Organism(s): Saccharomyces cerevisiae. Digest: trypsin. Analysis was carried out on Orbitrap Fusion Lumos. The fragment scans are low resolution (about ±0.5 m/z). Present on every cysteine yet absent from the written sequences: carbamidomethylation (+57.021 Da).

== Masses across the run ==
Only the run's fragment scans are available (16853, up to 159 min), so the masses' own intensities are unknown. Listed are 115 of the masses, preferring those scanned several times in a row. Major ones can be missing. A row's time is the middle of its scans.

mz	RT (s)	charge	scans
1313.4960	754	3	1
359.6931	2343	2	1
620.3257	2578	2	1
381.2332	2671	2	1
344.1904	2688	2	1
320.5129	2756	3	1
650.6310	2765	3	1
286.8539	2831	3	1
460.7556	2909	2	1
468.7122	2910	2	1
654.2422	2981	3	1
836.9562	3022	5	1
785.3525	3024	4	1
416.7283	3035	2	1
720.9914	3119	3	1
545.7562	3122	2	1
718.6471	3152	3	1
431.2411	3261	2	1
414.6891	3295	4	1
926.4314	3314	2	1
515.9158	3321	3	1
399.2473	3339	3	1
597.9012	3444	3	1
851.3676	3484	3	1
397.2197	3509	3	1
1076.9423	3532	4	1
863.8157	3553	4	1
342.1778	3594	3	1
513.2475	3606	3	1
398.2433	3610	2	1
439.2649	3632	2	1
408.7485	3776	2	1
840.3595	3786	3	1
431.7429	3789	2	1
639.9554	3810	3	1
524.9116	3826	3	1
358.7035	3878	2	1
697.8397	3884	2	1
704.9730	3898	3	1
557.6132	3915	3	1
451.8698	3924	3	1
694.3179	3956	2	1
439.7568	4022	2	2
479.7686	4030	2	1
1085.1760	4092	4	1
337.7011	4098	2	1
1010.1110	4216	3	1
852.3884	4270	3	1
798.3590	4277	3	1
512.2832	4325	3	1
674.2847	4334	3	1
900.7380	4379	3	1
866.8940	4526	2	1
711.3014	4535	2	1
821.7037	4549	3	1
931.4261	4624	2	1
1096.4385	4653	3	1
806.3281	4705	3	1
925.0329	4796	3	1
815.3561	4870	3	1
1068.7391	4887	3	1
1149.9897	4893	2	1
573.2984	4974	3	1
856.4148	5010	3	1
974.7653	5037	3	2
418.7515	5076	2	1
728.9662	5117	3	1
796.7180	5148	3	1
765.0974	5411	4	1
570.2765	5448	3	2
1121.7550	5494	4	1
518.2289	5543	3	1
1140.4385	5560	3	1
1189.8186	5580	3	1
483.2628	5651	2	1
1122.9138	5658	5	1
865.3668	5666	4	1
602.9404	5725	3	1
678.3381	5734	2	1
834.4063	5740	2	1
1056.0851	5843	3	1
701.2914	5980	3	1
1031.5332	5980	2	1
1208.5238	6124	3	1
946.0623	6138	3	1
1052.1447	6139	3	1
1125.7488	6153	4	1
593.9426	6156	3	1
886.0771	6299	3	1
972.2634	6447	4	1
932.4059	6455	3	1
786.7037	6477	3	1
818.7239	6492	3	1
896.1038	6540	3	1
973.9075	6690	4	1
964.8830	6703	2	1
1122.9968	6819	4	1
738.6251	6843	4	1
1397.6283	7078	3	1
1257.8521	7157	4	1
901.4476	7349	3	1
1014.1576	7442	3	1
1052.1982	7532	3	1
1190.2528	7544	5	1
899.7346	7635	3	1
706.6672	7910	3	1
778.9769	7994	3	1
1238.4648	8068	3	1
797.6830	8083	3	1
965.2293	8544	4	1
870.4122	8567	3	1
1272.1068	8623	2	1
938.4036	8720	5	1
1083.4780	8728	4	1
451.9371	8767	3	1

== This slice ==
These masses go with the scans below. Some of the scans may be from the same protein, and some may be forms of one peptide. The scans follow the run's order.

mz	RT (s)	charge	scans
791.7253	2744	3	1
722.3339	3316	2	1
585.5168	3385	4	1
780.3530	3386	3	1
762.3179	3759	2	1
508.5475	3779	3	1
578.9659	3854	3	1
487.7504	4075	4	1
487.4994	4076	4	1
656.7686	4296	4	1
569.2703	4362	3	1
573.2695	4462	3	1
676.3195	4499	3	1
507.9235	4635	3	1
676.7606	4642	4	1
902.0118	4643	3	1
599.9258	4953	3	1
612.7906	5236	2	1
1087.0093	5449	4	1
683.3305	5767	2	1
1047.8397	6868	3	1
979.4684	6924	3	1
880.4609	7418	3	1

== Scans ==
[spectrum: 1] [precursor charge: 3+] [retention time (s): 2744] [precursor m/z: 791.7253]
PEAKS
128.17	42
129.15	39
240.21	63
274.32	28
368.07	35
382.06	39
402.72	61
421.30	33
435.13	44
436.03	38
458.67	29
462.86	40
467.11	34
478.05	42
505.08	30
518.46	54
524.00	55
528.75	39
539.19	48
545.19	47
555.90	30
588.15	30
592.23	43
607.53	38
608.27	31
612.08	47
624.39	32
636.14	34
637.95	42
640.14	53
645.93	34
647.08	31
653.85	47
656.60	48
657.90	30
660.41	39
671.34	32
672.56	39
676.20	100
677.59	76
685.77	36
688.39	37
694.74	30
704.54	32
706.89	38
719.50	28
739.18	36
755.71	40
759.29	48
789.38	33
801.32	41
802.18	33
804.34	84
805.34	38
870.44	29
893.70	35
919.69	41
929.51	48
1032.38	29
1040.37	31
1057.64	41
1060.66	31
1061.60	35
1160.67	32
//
Explained peaks: 545.19 is y4 | 801.32 is y6 | 929.51 is y7 | 435.13 is b3 | 274.32 is b4²⁺ | 676.20 is b5 | 804.34 is b6 | 402.72 is b6²⁺ | 1032.38 is a8 | 805.34 is b6 iso1
Candidates: {"YDRLQQQQQQQQQQQQNR": "99%"}
Source protein: Uncharacterized protein YPL229W (YPL229W, Q99395)

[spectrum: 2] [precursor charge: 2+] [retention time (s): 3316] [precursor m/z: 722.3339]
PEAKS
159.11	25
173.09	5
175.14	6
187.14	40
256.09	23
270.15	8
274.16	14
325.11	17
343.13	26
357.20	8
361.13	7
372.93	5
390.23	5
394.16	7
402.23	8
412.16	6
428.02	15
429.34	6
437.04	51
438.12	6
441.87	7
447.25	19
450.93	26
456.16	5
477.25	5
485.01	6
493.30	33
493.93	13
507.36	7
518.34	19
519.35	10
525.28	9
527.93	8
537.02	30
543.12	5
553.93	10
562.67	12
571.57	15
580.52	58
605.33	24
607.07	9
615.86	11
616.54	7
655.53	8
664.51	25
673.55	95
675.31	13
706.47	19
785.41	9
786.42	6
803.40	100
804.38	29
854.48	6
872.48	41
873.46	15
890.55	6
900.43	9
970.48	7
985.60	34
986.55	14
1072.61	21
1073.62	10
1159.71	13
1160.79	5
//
Explained peaks: 390.23 is y3 | 447.25 is y4 | 518.34 is y5 | 605.33 is y6 | 706.47 is y7 | 803.40 is y8 | 402.23 is y8²⁺ | 970.48 is y9 | 187.14 is b2 | 274.16 is b3 | 361.13 is b4 | 429.34 is y4-H2O | 785.41 is y8-H2O | 872.48 is y9-H3PO4 | 437.04 is y9-H3PO4²⁺ | 985.60 is y10-H3PO4 | 493.30 is y10-H3PO4²⁺ | 1072.61 is y11-H3PO4 | 537.02 is y11-H3PO4²⁺ | 1159.71 is y12-H3PO4 | 580.52 is y12-H3PO4²⁺ | 615.86 is y13-H3PO4²⁺ | 256.09 is b3-H2O | 343.13 is b4-H2O | 456.16 is b5-H2O | 543.12 is b6-H3PO4 | 159.11 is a2 | 673.55 is parent-H3PO4²⁺ | 804.38 is y8 iso1 | 873.46 is y9-H3PO4 iso1 | 986.55 is y10-H3PO4 iso1 | 1073.62 is y11-H3PO4 iso1 | 1160.79 is y12-H3PO4 iso1
Candidates: {"DASSLS[+79.9663]PTSAGSRK": "99%"}
Source protein: Bromodomain-containing factor 1 (BDF1, P35817)

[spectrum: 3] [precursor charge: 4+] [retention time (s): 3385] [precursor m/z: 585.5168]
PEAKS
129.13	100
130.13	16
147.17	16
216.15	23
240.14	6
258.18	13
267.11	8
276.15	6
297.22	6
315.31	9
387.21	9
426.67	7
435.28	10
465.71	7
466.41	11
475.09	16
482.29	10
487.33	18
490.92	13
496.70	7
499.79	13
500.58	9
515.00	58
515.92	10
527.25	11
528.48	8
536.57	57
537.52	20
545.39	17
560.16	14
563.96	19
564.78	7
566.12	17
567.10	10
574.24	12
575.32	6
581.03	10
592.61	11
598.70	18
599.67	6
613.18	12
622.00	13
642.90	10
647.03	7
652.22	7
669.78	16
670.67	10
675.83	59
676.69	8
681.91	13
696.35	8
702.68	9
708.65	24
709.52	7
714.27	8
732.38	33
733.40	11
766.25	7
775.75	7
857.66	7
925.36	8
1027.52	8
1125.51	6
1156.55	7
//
Explained peaks: 147.17 is y1 | 276.15 is y2 | 475.09 is y4 | 574.24 is y5 | 732.38 is y7 | 435.28 is y8²⁺ | 598.70 is y15³⁺ | 708.65 is y18³⁺ | 216.15 is b2 | 315.31 is b3 | 545.39 is b5 | 536.57 is b13³⁺ | 129.13 is y1-H2O | 258.18 is y2-H2O | 387.21 is y3-NH3 | 297.22 is b3-H2O | 527.25 is b5-H2O | 499.79 is b9-H3PO4²⁺ or y9²⁺ | 622.00 is y11²⁺ or b11-H3PO4²⁺ | 581.03 is parent-H2O⁴⁺ | 733.40 is y7 iso1
Candidates: {"SKVDDLRS[+79.9663]DEDEHGTVAQEK isolated at M+1": "95%"}
Source protein: Telomere length regulator protein RIF1 (RIF1, P29539)

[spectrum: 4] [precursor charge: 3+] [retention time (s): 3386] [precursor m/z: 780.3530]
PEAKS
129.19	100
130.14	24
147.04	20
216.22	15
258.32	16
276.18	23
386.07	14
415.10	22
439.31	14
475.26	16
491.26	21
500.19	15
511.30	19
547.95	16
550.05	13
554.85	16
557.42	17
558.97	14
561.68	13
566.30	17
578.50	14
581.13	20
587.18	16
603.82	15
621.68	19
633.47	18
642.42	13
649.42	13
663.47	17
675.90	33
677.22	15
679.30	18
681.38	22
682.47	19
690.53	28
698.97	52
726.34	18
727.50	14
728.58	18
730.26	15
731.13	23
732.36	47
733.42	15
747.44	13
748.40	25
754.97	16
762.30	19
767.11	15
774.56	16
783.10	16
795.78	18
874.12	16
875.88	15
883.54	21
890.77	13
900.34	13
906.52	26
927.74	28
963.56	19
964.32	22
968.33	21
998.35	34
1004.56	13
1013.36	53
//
Explained peaks: 147.04 is y1 | 276.18 is y2 | 475.26 is y4 | 732.36 is y7 | 998.35 is y9 | 557.42 is y10²⁺ | 679.30 is y12²⁺ | 216.22 is b2 | 129.19 is y1-H2O | 1013.36 is y18-H3PO4²⁺ | 754.97 is b13-H3PO4²⁺ | 698.97 is b19-H3PO4³⁺ | 415.10 is y11³⁺ or b11-H3PO4³⁺ | 621.68 is y11²⁺ or b11-H3PO4²⁺ | 963.56 is y17-H3PO4²⁺ or b8-H2O | 747.44 is parent-H3PO4³⁺ | 733.42 is y7 iso1
Candidates: {"SKVDDLRS[+79.9663]DEDEHGTVAQEK isolated at M+1": "90%", "S[+79.9663]KVDDLRSDEDEHGTVAQEK isolated at M+1": "10%"}
Source protein: Telomere length regulator protein RIF1 (RIF1, P29539)

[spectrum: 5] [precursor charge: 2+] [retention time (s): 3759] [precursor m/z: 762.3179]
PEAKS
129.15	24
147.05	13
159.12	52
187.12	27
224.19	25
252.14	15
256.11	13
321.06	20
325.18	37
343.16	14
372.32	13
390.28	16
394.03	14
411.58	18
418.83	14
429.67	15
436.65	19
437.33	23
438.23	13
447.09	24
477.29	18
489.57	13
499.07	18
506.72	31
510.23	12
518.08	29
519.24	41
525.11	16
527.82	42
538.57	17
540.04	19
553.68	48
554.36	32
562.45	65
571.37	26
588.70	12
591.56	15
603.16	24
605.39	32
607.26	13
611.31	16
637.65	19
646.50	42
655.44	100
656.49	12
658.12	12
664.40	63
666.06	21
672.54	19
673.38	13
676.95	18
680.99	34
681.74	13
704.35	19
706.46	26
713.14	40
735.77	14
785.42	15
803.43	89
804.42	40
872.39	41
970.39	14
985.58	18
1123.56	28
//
Relative to scan 2, the neutral mass is about 79.97 Da heavier. Shared peaks include scan 2's b2, y3, y4, y6, y7, y8 and y9.
Explained peaks: 147.05 is y1 | 390.28 is y3 | 447.09 is y4 | 605.39 is y6 | 706.46 is y7 | 803.43 is y8 | 970.39 is y9 | 187.12 is b2 | 554.36 is b5 | 129.15 is y1-H2O | 372.32 is y3-H2O | 785.42 is y8-H2O | 872.39 is y9-H3PO4 | 985.58 is y10-H3PO4 | 256.11 is b3-H3PO4 | 343.16 is b4-H3PO4 | 1123.56 is b12-H3PO4 | 159.12 is a2 | 713.14 is parent-H3PO4²⁺ | 804.42 is y8 iso1
Candidates: {"DAS[+79.9663]SLS[+79.9663]PTSAGSRK": "75%", "DASS[+79.9663]LS[+79.9663]PTSAGSRK": "20%"}
Source protein: Bromodomain-containing factor 1 (BDF1, P35817)

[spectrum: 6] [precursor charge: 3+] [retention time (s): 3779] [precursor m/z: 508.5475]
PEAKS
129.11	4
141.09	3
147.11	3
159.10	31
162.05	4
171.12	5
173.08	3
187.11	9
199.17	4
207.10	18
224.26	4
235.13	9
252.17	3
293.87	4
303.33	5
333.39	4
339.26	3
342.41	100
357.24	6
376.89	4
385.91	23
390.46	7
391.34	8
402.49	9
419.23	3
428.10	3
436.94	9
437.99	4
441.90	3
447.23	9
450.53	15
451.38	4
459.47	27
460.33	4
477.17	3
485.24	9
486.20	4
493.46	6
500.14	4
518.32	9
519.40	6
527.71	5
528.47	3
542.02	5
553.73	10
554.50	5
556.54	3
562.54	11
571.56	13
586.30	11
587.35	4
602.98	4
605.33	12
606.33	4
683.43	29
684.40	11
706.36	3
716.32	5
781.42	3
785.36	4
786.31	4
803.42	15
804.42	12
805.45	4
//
Relative to scan 2, the neutral mass is about 79.97 Da heavier. The peaks in common include scan 2's b2, y4, y5, y6, y7, y8 and y8²⁺.
Explained peaks: 147.11 is y1 | 447.23 is y4 | 518.32 is y5 | 605.33 is y6 | 706.36 is y7 | 803.42 is y8 | 402.49 is y8²⁺ | 187.11 is b2 | 129.11 is y1-H2O | 436.94 is y9-H3PO4²⁺ | 493.46 is y10-H3PO4²⁺ | 562.54 is b12-H3PO4²⁺ | 159.10 is a2 | 606.33 is y6 iso1
Candidates: {"DAS[+79.9663]SLS[+79.9663]PTSAGSRK": "55%", "DASS[+79.9663]LS[+79.9663]PTSAGSRK": "45%"}
Source protein: Bromodomain-containing factor 1 (BDF1, P35817)

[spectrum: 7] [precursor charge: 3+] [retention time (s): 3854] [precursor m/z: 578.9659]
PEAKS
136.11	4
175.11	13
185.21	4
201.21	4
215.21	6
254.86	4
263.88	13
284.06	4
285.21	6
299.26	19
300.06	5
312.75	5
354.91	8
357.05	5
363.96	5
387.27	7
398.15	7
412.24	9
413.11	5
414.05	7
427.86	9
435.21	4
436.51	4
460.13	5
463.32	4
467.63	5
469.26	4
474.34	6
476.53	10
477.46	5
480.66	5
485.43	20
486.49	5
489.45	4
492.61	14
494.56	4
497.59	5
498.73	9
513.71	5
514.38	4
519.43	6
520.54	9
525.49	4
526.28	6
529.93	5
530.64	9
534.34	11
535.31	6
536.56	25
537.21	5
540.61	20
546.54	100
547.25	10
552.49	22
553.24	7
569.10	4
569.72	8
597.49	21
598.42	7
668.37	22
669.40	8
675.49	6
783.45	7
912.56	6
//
Explained peaks: 175.11 is y1 | 387.27 is y3 | 597.49 is y5 | 668.37 is y6 | 783.45 is y7 | 912.56 is y8 | 412.24 is b7²⁺ | 476.53 is b8²⁺ | 534.34 is b9²⁺ | 547.25 is y10-H2O²⁺ | 526.28 is b5-H3PO4 | 263.88 is b5-H3PO4²⁺ | 427.86 is b8-H3PO4²⁺ | 485.43 is b9-H3PO4²⁺ | 299.26 is b6-H3PO4²⁺ or y5²⁺ | 520.54 is y9²⁺ or b10-H3PO4²⁺ | 569.72 is b10²⁺ or b11-H3PO4²⁺ | 546.54 is parent-H3PO4³⁺ | 598.42 is y5 iso1 | 669.40 is y6 iso1
Candidates: {"GRRSS[+79.9663]AQEDAPIVIR": "60%", "GRRS[+79.9663]SAQEDAPIVIR": "40%"}
Source protein: Bromodomain-containing factor 1 (BDF1, P35817)

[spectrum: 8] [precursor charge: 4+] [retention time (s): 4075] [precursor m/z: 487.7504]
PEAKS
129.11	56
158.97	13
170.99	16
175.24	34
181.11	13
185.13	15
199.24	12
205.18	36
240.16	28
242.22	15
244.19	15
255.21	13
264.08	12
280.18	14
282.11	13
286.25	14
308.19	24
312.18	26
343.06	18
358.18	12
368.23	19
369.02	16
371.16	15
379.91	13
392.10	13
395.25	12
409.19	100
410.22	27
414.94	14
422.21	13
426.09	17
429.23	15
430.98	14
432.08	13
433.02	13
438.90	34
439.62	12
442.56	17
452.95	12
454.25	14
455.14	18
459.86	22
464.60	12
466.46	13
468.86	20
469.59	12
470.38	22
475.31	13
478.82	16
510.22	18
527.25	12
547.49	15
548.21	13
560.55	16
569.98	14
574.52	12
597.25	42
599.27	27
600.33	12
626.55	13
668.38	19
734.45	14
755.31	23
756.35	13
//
Explained peaks: 175.24 is y1 | 312.18 is y2 | 409.19 is y3 | 205.18 is y3²⁺ | 510.22 is y4 | 597.25 is y5 | 668.38 is y6 | 755.31 is y7 | 242.22 is b2 | 371.16 is b3 | 599.27 is b5 | 410.22 is y3 iso1 | 600.33 is b5 iso1 | 756.35 is y7 iso1
Candidates: {"LKEEVLT[+79.9663]PTTSASTPHR isolated at M+1": "35%", "LKEEVLTPTT[+79.9663]SASTPHR isolated at M+1": "25%", "LKEEVLTPTTS[+79.9663]ASTPHR isolated at M+1": "20%", "LKEEVLTPT[+79.9663]TSASTPHR isolated at M+1": "15%"}
Source protein: Low affinity vacuolar monovalent cation/H(+) antiporter (VNX1, P42839)

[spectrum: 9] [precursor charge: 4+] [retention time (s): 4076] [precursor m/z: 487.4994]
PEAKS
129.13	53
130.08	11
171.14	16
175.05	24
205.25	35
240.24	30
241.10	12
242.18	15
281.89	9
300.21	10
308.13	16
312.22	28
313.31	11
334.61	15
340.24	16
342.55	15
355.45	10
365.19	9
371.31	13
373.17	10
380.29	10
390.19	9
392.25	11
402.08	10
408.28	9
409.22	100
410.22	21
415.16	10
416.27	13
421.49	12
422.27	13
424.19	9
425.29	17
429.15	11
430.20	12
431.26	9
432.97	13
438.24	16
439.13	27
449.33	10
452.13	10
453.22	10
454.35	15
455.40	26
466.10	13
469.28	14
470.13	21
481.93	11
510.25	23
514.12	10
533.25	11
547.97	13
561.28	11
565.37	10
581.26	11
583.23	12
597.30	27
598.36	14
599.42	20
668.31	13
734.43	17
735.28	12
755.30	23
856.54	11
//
Explained peaks: 175.05 is y1 | 312.22 is y2 | 409.22 is y3 | 205.25 is y3²⁺ | 510.25 is y4 | 597.30 is y5 | 668.31 is y6 | 755.30 is y7 | 242.18 is b2 | 371.31 is b3 | 599.42 is b5 | 300.21 is b5²⁺ | 547.97 is b10-H3PO4²⁺ | 410.22 is y3 iso1 | 598.36 is y5 iso1
Candidates: {"LKEEVLT[+79.9663]PTTSASTPHR": "65%", "LKEEVLTPT[+79.9663]TSASTPHR": "30%"}
Source protein: Low affinity vacuolar monovalent cation/H(+) antiporter (VNX1, P42839)

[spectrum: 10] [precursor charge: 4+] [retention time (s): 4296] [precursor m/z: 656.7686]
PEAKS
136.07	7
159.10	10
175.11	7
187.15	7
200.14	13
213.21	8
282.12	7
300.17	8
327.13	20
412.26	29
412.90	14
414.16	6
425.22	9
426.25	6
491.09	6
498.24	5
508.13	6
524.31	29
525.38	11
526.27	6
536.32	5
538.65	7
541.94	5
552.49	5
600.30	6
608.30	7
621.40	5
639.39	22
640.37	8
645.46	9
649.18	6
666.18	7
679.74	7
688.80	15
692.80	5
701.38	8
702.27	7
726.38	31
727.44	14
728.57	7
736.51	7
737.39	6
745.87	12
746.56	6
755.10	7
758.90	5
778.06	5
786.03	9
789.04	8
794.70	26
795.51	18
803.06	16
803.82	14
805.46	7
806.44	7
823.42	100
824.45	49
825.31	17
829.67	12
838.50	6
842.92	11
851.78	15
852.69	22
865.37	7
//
Explained peaks: 175.11 is y1 | 425.22 is y3 | 524.31 is y4 | 639.39 is y5 | 726.38 is y6 | 823.42 is y7 | 412.26 is y7²⁺ | 187.15 is b2 | 688.80 is b12²⁺ | 794.70 is b14²⁺ | 851.78 is b15²⁺ | 621.40 is y5-H2O | 805.46 is y7-H2O | 508.13 is b5-H2O | 745.87 is b14-H3PO4²⁺ | 803.06 is b15-H3PO4²⁺ | 159.10 is a2 | 842.92 is b15-H2O²⁺ or y15-H3PO4²⁺ | 525.38 is y4 iso1 | 640.37 is y5 iso1 | 727.44 is y6 iso1 | 824.45 is y7 iso1
Candidates: {"DADSHSDNDHDS[+79.9663]PDNVPSDVHLR": "80%", "DADSHS[+79.9663]DNDHDSPDNVPSDVHLR": "10%", "DADS[+79.9663]HSDNDHDSPDNVPSDVHLR": "5%"}
Source protein: PAB1-binding protein 2 (PBP2, P38151)

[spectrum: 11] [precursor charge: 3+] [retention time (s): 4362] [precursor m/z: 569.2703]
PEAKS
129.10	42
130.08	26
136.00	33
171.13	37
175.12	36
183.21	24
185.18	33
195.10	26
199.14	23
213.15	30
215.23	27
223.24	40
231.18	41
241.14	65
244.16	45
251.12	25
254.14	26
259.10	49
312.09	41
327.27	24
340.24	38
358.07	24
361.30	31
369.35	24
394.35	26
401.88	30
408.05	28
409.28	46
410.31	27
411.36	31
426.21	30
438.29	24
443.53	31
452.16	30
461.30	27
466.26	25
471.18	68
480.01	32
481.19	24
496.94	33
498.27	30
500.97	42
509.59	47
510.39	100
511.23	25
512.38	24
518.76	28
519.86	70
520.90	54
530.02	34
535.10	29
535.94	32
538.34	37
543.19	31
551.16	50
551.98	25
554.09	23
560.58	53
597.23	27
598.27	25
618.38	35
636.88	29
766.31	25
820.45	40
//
Explained peaks: 175.12 is y1 | 312.09 is y2 | 409.28 is y3 | 510.39 is y4 | 597.23 is y5 | 618.38 is y11²⁺ | 259.10 is b2 | 358.07 is b3 | 471.18 is b4 | 766.31 is b14²⁺ | 369.35 is y7-H3PO4²⁺ | 231.18 is a2 | 511.23 is y4 iso1
Candidates: {"EEVLTPTTS[+79.9663]ASTPHR": "35%", "EEVLT[+79.9663]PTTSASTPHR": "30%", "EEVLTPTT[+79.9663]SASTPHR": "15%", "EEVLTPT[+79.9663]TSASTPHR": "10%"}
Source protein: Low affinity vacuolar monovalent cation/H(+) antiporter (VNX1, P42839)

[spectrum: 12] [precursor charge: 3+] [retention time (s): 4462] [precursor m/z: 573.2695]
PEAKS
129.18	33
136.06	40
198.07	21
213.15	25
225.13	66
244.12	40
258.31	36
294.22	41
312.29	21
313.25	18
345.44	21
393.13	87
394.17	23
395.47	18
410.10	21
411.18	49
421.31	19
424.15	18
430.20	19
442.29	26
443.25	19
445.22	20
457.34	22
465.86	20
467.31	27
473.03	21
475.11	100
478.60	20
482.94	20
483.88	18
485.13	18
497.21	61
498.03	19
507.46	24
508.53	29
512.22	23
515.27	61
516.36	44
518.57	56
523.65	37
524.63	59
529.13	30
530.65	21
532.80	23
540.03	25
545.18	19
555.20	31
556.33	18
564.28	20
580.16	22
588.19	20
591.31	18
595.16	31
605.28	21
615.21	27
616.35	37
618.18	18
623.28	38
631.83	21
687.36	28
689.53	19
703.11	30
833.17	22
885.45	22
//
Explained peaks: 244.12 is y2 | 515.27 is y5 | 258.31 is y5²⁺ | 616.35 is y6 | 687.36 is y7 | 225.13 is b2 | 411.18 is b4 | 623.28 is b6 | 129.18 is y1-H2O | 467.31 is b9-H3PO4²⁺ | 605.28 is b6-H2O or y12-H3PO4²⁺
Candidates: {"SHSVPDLNT[+79.9663]ATPSSPK": "95%"}
Source protein: Low affinity vacuolar monovalent cation/H(+) antiporter (VNX1, P42839)

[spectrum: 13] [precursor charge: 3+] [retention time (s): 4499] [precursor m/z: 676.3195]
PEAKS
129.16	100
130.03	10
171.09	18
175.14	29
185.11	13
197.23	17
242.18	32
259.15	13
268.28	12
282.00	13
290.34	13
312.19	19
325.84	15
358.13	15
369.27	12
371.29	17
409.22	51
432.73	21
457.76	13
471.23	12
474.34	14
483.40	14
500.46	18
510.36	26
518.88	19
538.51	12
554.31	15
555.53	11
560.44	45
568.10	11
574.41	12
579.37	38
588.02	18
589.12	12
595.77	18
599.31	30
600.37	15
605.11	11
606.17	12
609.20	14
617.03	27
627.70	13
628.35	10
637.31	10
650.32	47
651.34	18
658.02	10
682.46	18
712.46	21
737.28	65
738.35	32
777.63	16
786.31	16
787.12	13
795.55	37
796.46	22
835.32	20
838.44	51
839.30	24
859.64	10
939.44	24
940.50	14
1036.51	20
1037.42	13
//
Explained peaks: 175.14 is y1 | 312.19 is y2 | 409.22 is y3 | 510.36 is y4 | 835.32 is y7 | 568.10 is y10²⁺ | 242.18 is b2 | 371.29 is b3 | 599.31 is b5 | 712.46 is b6 | 579.37 is y5-H3PO4 | 290.34 is y5-H3PO4²⁺ | 650.32 is y6-H3PO4 | 325.84 is y6-H3PO4²⁺ | 737.28 is y7-H3PO4 | 838.44 is y8-H3PO4 | 939.44 is y9-H3PO4 | 1036.51 is y10-H3PO4 | 795.55 is b7-H3PO4 | 600.37 is b5 iso1 | 651.34 is y6-H3PO4 iso1 | 738.35 is y7-H3PO4 iso1 | 796.46 is b7-H3PO4 iso1 | 839.30 is y8-H3PO4 iso1 | 940.50 is y9-H3PO4 iso1
Candidates: {"LKEEVLT[+79.9663]PTTSAS[+79.9663]TPHR": "65%", "LKEEVLT[+79.9663]PTTSAST[+79.9663]PHR": "30%"}
Source protein: Low affinity vacuolar monovalent cation/H(+) antiporter (VNX1, P42839)

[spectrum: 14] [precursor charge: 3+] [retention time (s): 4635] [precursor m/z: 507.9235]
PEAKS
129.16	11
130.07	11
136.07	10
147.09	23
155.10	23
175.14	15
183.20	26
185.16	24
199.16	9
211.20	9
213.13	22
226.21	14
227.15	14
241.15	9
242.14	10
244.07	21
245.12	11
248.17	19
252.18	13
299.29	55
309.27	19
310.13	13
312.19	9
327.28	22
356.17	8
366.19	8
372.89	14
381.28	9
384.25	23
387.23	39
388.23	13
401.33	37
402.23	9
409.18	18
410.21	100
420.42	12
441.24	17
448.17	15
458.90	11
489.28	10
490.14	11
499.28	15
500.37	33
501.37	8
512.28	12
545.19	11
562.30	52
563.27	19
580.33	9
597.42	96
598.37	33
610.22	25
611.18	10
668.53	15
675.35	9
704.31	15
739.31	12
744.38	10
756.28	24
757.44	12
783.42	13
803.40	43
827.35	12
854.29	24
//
Explained peaks: 175.14 is y1 | 387.23 is y3 | 500.37 is y4 | 597.42 is y5 | 299.29 is y5²⁺ | 783.42 is y7 | 244.07 is b2 | 610.22 is b5 | 739.31 is b6 | 854.29 is b7 | 580.33 is y5-NH3 | 756.28 is b7-H3PO4 | 827.35 is b8-H3PO4 | 388.23 is y3 iso1 | 501.37 is y4 iso1 | 598.37 is y5 iso1 | 611.18 is b5 iso1 | 757.44 is b7-H3PO4 iso1
Candidates: {"RSS[+79.9663]AQEDAPIVIR": "80%", "RS[+79.9663]SAQEDAPIVIR": "15%"}
Source protein: Bromodomain-containing factor 1 (BDF1, P35817)

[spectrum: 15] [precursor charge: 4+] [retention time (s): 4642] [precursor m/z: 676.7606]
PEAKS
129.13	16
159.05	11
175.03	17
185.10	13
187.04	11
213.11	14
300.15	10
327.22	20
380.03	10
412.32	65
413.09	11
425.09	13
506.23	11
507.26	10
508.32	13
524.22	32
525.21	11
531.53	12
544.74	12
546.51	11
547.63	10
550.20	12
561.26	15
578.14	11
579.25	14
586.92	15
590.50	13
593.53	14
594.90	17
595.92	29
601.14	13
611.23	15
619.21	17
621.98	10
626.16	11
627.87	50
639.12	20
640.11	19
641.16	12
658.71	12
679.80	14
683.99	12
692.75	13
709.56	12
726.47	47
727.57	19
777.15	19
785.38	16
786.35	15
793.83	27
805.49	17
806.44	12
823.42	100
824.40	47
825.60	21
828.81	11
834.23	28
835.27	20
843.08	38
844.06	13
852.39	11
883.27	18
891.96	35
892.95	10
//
Explained peaks: 175.03 is y1 | 425.09 is y3 | 524.22 is y4 | 639.12 is y5 | 726.47 is y6 | 823.42 is y7 | 187.04 is b2 | 777.15 is b13²⁺ | 506.23 is y4-H2O | 679.80 is b12-H3PO4²⁺ | 159.05 is a2 | 412.32 is y7²⁺ or b8-H3PO4²⁺ | 627.87 is b16³⁺ or b17-H3PO4³⁺ | 843.08 is b15-H3PO4²⁺ or y15-H3PO4²⁺ | 891.96 is y15²⁺ or b15²⁺ | 525.21 is y4 iso1 | 727.57 is y6 iso1 | 824.40 is y7 iso1
Candidates: {"DADS[+79.9663]HSDNDHDS[+79.9663]PDNVPSDVHLR": "55%", "DADSHS[+79.9663]DNDHDS[+79.9663]PDNVPSDVHLR": "40%"}
Source protein: PAB1-binding protein 2 (PBP2, P38151)

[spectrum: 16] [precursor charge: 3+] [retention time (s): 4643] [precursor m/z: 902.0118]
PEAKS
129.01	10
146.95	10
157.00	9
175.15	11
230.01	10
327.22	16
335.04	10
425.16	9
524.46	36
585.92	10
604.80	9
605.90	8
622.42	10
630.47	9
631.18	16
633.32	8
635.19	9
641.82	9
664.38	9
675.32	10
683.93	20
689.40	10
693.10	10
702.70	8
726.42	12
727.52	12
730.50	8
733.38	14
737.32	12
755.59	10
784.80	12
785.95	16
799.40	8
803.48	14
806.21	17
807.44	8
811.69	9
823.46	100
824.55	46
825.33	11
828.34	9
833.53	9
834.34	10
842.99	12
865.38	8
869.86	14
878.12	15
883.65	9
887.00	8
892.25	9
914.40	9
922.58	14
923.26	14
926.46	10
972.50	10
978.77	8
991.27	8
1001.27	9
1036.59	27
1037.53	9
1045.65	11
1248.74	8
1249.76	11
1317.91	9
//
Explained peaks: 175.15 is y1 | 524.46 is y4 | 726.42 is y6 | 823.46 is y7 | 922.58 is y8 | 1036.59 is y9 | 1248.74 is y11 | 693.10 is b6 | 842.99 is b15-H3PO4²⁺ or y15-H3PO4²⁺ | 824.55 is y7 iso1 | 1037.53 is y9 iso1
Candidates: {"DADS[+79.9663]HSDNDHDS[+79.9663]PDNVPSDVHLR": "75%", "DADSHS[+79.9663]DNDHDS[+79.9663]PDNVPSDVHLR": "20%"}
Source protein: PAB1-binding protein 2 (PBP2, P38151)

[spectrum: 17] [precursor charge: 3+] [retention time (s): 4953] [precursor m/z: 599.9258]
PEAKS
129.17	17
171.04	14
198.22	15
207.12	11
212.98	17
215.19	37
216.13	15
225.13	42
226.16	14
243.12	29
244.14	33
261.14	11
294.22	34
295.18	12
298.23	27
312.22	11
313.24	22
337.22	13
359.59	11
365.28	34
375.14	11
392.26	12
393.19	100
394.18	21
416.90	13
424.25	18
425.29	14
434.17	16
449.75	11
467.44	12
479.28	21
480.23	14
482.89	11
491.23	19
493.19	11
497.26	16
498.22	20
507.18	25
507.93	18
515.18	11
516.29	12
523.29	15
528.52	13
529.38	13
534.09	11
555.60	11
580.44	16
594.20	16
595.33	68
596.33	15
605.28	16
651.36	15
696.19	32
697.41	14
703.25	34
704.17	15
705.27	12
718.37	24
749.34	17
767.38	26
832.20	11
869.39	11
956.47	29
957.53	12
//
Compared with scan 12, the neutral mass is about 79.97 Da heavier. The peaks in common include that scan's b2 and y2. Moved by the same mass, divided by the ion's charge: scan 12's b4 to 491.23, b6 to 703.25, y5 to 595.33, y5²⁺ to 298.23, y6 to 696.19.
Explained peaks: 244.14 is y2 | 498.22 is y4 | 595.33 is y5 | 298.23 is y5²⁺ | 696.19 is y6 | 767.38 is y7 | 225.13 is b2 | 491.23 is b4 | 703.25 is b6 | 516.29 is b9²⁺ | 129.17 is y1-H2O | 313.24 is y3-H3PO4 | 497.26 is y5-H3PO4 | 749.34 is y7-H2O | 207.12 is b2-H2O | 294.22 is b3-H3PO4 | 393.19 is b4-H3PO4 | 605.28 is b6-H3PO4 | 718.37 is b7-H3PO4 | 416.90 is b8-H3PO4²⁺ | 467.44 is b9-H3PO4²⁺ | 596.33 is y5 iso1 | 704.17 is b6 iso1
Candidates: {"SHS[+79.9663]VPDLNTATPSS[+79.9663]PK": "80%", "S[+79.9663]HSVPDLNTATPSS[+79.9663]PK": "10%"}
Source protein: Low affinity vacuolar monovalent cation/H(+) antiporter (VNX1, P42839)

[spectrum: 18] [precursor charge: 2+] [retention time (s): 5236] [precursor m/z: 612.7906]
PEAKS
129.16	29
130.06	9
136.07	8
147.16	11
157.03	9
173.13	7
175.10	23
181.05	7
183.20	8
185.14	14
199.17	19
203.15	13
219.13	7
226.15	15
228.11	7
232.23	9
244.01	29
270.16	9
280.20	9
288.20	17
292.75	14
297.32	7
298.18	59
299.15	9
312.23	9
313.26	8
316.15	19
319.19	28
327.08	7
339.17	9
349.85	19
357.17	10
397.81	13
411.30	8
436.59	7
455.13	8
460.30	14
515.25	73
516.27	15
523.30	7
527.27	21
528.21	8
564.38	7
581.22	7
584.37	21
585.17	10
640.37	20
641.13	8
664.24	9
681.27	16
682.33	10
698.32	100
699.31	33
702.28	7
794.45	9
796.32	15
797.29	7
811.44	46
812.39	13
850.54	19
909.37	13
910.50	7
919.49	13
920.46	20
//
Explained peaks: 232.23 is y2 | 319.19 is y3 | 515.25 is y5 | 796.32 is y7 | 909.37 is y8 | 203.15 is b2 | 316.15 is b3 | 157.03 is y1-H2O | 584.37 is y6-H3PO4 | 664.24 is y6-H2O | 698.32 is y7-H3PO4 | 349.85 is y7-H3PO4²⁺ | 811.44 is y8-H3PO4 | 185.14 is b2-H2O | 298.18 is b3-H2O | 411.30 is b4-H2O | 288.20 is a3 | 175.10 is y1 or a2 | 516.27 is y5 iso1 | 585.17 is y6-H3PO4 iso1 | 699.31 is y7-H3PO4 iso1 | 797.29 is y7 iso1 | 812.39 is y8-H3PO4 iso1 | 910.50 is y8 iso1
Candidates: {"DSIINS[+79.9663]PVSGR": "99%"}
Source protein: Phosphopantothenoylcysteine decarboxylase subunit SIS2 (SIS2, P36024)

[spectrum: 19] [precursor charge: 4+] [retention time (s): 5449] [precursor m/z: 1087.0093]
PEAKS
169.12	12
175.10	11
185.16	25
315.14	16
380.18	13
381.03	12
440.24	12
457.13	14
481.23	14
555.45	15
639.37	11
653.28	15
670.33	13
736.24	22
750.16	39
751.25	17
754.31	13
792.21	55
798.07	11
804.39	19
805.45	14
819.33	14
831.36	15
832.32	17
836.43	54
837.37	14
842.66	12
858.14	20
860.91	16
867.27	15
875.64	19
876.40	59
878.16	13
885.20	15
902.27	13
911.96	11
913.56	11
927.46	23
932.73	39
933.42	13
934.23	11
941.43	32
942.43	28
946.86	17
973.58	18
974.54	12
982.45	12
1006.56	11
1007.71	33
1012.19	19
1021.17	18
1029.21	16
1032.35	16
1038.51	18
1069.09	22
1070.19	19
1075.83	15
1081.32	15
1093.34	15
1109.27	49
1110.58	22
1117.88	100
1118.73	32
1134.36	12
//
Explained peaks: 175.10 is y1 | 836.43 is y7 | 973.58 is y8 | 750.16 is y13²⁺ | 1117.88 is y20²⁺ | 804.39 is b6 | 941.43 is b7 | 1038.51 is b8 | 555.45 is b9²⁺ | 639.37 is b11²⁺ | 798.07 is b14²⁺ or b22³⁺ | 837.37 is y7 iso1 | 974.54 is y8 iso1
Candidates: {"FQQREDHPAPATESSSLMPPANTTAT[+79.9663]PLNSNHPSYNSIR isolated at M+1": "30%", "FQQREDHPAPATESSSLMPPANTTAT[+79.9663]PLNSNHPSYN[+0.9840]SIR": "15%", "FQQREDHPAPATESSSLMPPANTTAT[+79.9663]PLNSN[+0.9840]HPSYNSIR": "10%", "FQQREDHPAPATESSSLMPPANTT[+79.9663]ATPLNSNHPSYNSIR isolated at M+1": "5%"}
Source protein: Low affinity vacuolar monovalent cation/H(+) antiporter (VNX1, P42839), if the peptide is right

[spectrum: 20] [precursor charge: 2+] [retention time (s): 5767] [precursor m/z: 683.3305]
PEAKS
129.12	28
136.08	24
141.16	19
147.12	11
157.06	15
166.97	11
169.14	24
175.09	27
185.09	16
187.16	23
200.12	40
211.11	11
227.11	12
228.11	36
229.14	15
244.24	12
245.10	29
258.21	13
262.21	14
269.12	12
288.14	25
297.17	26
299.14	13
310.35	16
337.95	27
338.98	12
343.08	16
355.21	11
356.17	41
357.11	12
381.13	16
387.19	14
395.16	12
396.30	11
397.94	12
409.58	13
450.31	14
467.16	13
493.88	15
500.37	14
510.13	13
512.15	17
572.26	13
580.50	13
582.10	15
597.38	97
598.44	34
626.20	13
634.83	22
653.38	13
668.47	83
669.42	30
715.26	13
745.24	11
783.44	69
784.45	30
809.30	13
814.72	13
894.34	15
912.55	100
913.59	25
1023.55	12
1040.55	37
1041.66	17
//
Explained peaks: 175.09 is y1 | 288.14 is y2 | 387.19 is y3 | 500.37 is y4 | 597.38 is y5 | 668.47 is y6 | 783.44 is y7 | 912.55 is y8 | 1040.55 is y9 | 1023.55 is y9-NH3 | 228.11 is b3-H3PO4 | 356.17 is b4-H3PO4 | 227.11 is a2 | 157.06 is b2-H3PO4 or y1-H2O | 357.11 is b4-H3PO4 iso1 | 598.44 is y5 iso1 | 669.42 is y6 iso1 | 784.45 is y7 iso1 | 913.59 is y8 iso1 | 1041.66 is y9 iso1
Candidates: {"SS[+79.9663]AQEDAPIVIR": "55%", "S[+79.9663]SAQEDAPIVIR": "45%"}
Source protein: Bromodomain-containing factor 1 (BDF1, P35817)

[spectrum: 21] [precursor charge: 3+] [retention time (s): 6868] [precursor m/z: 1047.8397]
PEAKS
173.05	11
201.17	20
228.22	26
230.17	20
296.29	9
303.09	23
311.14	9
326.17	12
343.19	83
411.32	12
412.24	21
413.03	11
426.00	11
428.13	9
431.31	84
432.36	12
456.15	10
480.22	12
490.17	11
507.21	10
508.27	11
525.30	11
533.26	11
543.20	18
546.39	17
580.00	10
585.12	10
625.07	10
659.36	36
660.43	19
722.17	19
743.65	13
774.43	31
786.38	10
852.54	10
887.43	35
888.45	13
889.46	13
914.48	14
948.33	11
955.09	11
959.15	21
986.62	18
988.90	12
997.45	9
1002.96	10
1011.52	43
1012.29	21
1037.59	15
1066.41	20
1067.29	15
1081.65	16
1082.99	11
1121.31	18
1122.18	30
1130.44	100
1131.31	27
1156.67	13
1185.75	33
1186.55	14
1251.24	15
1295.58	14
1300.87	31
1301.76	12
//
Explained peaks: 303.09 is y2 | 431.31 is y3 | 546.39 is y4 | 659.36 is y5 | 774.43 is y6 | 887.43 is y7 | 986.62 is y8 | 1156.67 is y10 | 1300.87 is y12 | 1130.44 is y20²⁺ | 228.22 is b2 | 343.19 is b3 | 456.15 is b4 | 543.20 is b5 | 1251.24 is y23-H3PO4²⁺ | 326.17 is b3-NH3 | 525.30 is b5-H2O | 1081.65 is y9-H2O or y20-H3PO4²⁺ | 432.36 is y3 iso1 | 660.43 is y5 iso1 | 888.45 is y7 iso1 | 1301.76 is y12 iso1
Candidates: {"LNDLSLEPAPS[+79.9663]HDEQDGSGLVIDIDQRK": "50%", "LNDLSLEPAPSHDEQDGS[+79.9663]GLVIDIDQRK": "50%"}
Source protein: AMP deaminase (AMD1, P15274)

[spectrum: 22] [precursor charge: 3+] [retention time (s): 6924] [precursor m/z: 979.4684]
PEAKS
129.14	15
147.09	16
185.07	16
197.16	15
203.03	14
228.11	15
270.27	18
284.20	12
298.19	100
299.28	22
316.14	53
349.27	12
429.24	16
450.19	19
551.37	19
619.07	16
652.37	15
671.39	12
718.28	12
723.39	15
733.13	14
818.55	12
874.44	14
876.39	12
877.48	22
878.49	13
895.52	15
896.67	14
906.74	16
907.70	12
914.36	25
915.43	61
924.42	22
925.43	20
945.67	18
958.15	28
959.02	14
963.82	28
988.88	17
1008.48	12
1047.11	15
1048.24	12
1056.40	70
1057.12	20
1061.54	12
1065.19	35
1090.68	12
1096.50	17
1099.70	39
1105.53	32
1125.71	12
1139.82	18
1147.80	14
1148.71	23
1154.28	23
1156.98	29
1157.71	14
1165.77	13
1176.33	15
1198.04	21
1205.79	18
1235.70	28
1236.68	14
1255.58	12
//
Explained peaks: 147.09 is y1 | 349.27 is y3 | 450.19 is y4 | 551.37 is y5 | 652.37 is y6 | 723.39 is y7 | 924.42 is y9 | 1235.70 is y12 | 1056.40 is y19²⁺ | 1105.53 is y20²⁺ | 1154.28 is y21²⁺ | 1198.04 is y22²⁺ | 203.03 is b2 | 316.14 is b3 | 429.24 is b4 | 129.14 is y1-H2O | 1148.71 is y22-H3PO4²⁺ | 1205.79 is y23-H3PO4²⁺ | 185.07 is b2-H2O | 298.19 is b3-H2O | 895.52 is b9-H2O | 958.15 is b18-H3PO4²⁺ | 1236.68 is y12 iso1
Candidates: {"DSIINSPVSGRQS[+79.9663]IS[+79.9663]PTLSNATTTTTK": "35%", "DSIINSPVSGRQSIS[+79.9663]PT[+79.9663]LSNATTTTTK": "25%", "DSIINSPVS[+79.9663]GRQSIS[+79.9663]PTLSNATTTTTK": "20%", "DSIINS[+79.9663]PVSGRQSIS[+79.9663]PTLSNATTTTTK": "5%"}
Source protein: Phosphopantothenoylcysteine decarboxylase subunit SIS2 (SIS2, P36024), if the peptide is right

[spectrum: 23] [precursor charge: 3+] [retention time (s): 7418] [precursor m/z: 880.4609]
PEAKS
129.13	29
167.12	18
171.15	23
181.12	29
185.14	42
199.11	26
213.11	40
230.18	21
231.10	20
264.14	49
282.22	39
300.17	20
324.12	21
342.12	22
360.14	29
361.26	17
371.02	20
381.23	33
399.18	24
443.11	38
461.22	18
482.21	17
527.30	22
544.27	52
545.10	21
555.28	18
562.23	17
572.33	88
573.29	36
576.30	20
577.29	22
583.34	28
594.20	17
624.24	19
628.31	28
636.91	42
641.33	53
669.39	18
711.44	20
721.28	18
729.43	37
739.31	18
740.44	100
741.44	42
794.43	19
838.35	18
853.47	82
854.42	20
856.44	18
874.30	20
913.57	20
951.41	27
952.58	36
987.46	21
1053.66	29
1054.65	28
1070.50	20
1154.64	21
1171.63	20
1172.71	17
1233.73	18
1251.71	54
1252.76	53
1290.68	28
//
Explained peaks: 572.33 is y5 | 739.31 is y6 | 838.35 is y7 | 951.41 is y8 | 576.30 is y10²⁺ | 360.14 is b3 | 461.22 is b4 | 562.23 is b5 | 874.30 is b8 | 987.46 is b9 | 1290.68 is b12 | 129.13 is y1-H2O | 555.28 is y5-NH3 | 641.33 is y6-H3PO4 | 740.44 is y7-H3PO4 | 371.02 is y7-H3PO4²⁺ | 853.47 is y8-H3PO4 | 952.58 is y9-H3PO4 | 1053.66 is y10-H3PO4 | 527.30 is y10-H3PO4²⁺ | 1154.64 is y11-H3PO4 | 213.11 is b2-H2O | 342.12 is b3-H2O | 443.11 is b4-H2O | 544.27 is b5-H2O | 856.44 is b8-H2O | 1070.50 is b10-H2O | 1171.63 is b11-H2O | 636.91 is b12-H2O²⁺ | 721.28 is y6-H2O or y20-H2O³⁺ | 545.10 is b5-H2O iso1 | 573.29 is y5 iso1 | 741.44 is y7-H3PO4 iso1 | 854.42 is y8-H3PO4 iso1 | 1172.71 is b11-H2O iso1
Candidates: {"[+42.0106]-STETTKPSITTTPTTVLVS[+79.9663]PNTLK": "99%"}
Source protein: PAB1-binding protein 2 (PBP2, P38151)

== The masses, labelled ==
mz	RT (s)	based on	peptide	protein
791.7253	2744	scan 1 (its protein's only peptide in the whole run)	YDRLQQQQQQQQQQQQNR	YPL229W (rests on one peptide)
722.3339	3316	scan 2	DASSLS[+79.9663]PTSAGSRK	BDF1
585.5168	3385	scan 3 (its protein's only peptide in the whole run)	SKVDDLRS[+79.9663]DEDEHGTVAQEK isolated at M+1	RIF1 (rests on one peptide)
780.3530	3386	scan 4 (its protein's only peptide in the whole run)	SKVDDLRS[+79.9663]DEDEHGTVAQEK isolated at M+1 (site uncertain)	RIF1 (rests on one peptide)
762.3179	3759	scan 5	DAS[+79.9663]SLS[+79.9663]PTSAGSRK (site uncertain)	BDF1
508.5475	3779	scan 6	DAS[+79.9663]SLS[+79.9663]PTSAGSRK (site uncertain)	BDF1
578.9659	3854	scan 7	GRRSS[+79.9663]AQEDAPIVIR (site uncertain)	BDF1
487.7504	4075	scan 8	LKEEVLT[+79.9663]PTTSASTPHR isolated at M+1 (site uncertain)	VNX1
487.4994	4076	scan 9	LKEEVLT[+79.9663]PTTSASTPHR (site uncertain)	VNX1
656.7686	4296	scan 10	DADSHSDNDHDS[+79.9663]PDNVPSDVHLR (site uncertain)	PBP2
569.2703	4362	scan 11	EEVLTPTTS[+79.9663]ASTPHR (site uncertain)	VNX1
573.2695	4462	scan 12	SHSVPDLNT[+79.9663]ATPSSPK	VNX1
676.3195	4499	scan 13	LKEEVLT[+79.9663]PTTSAS[+79.9663]TPHR (site uncertain)	VNX1
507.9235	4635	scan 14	RSS[+79.9663]AQEDAPIVIR (site uncertain)	BDF1
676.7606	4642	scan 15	DADS[+79.9663]HSDNDHDS[+79.9663]PDNVPSDVHLR (site uncertain)	PBP2
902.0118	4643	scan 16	DADS[+79.9663]HSDNDHDS[+79.9663]PDNVPSDVHLR (site uncertain)	PBP2
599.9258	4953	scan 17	SHS[+79.9663]VPDLNTATPSS[+79.9663]PK (site uncertain)	VNX1
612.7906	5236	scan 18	DSIINS[+79.9663]PVSGR	SIS2
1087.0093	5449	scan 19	FQQREDHPAPATESSSLMPPANTTAT[+79.9663]PLNSNHPSYNSIR isolated at M+1 (only a guess)	VNX1, if the peptide is right
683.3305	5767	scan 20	SS[+79.9663]AQEDAPIVIR (site uncertain)	BDF1
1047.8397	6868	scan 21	LNDLSLEPAPS[+79.9663]HDEQDGSGLVIDIDQRK (site uncertain)	AMD1
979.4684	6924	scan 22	DSIINSPVSGRQS[+79.9663]IS[+79.9663]PTLSNATTTTTK (only a guess)	SIS2, if the peptide is right
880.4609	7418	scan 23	[+42.0106]-STETTKPSITTTPTTVLVS[+79.9663]PNTLK	PBP2

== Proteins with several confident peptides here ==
- Scans 2, 5, 6, 7, 14 and 20: 4 peptides of Bromodomain-containing factor 1 (BDF1, P35817). These scans cover residues 266-280 and 610-623 of its 686 residues.
- Scans 8, 9, 11, 12, 13 and 17: 3 peptides of Low affinity vacuolar monovalent cation/H(+) antiporter (VNX1, P42839). These scans cover residues 20-36 and 108-123 of its 908 residues. Scan 19 may belong here too.
- Scans 10, 15, 16 and 23: 2 peptides of PAB1-binding protein 2 (PBP2, P38151). These scans cover residues 2-25 and 48-70 of its 413 residues.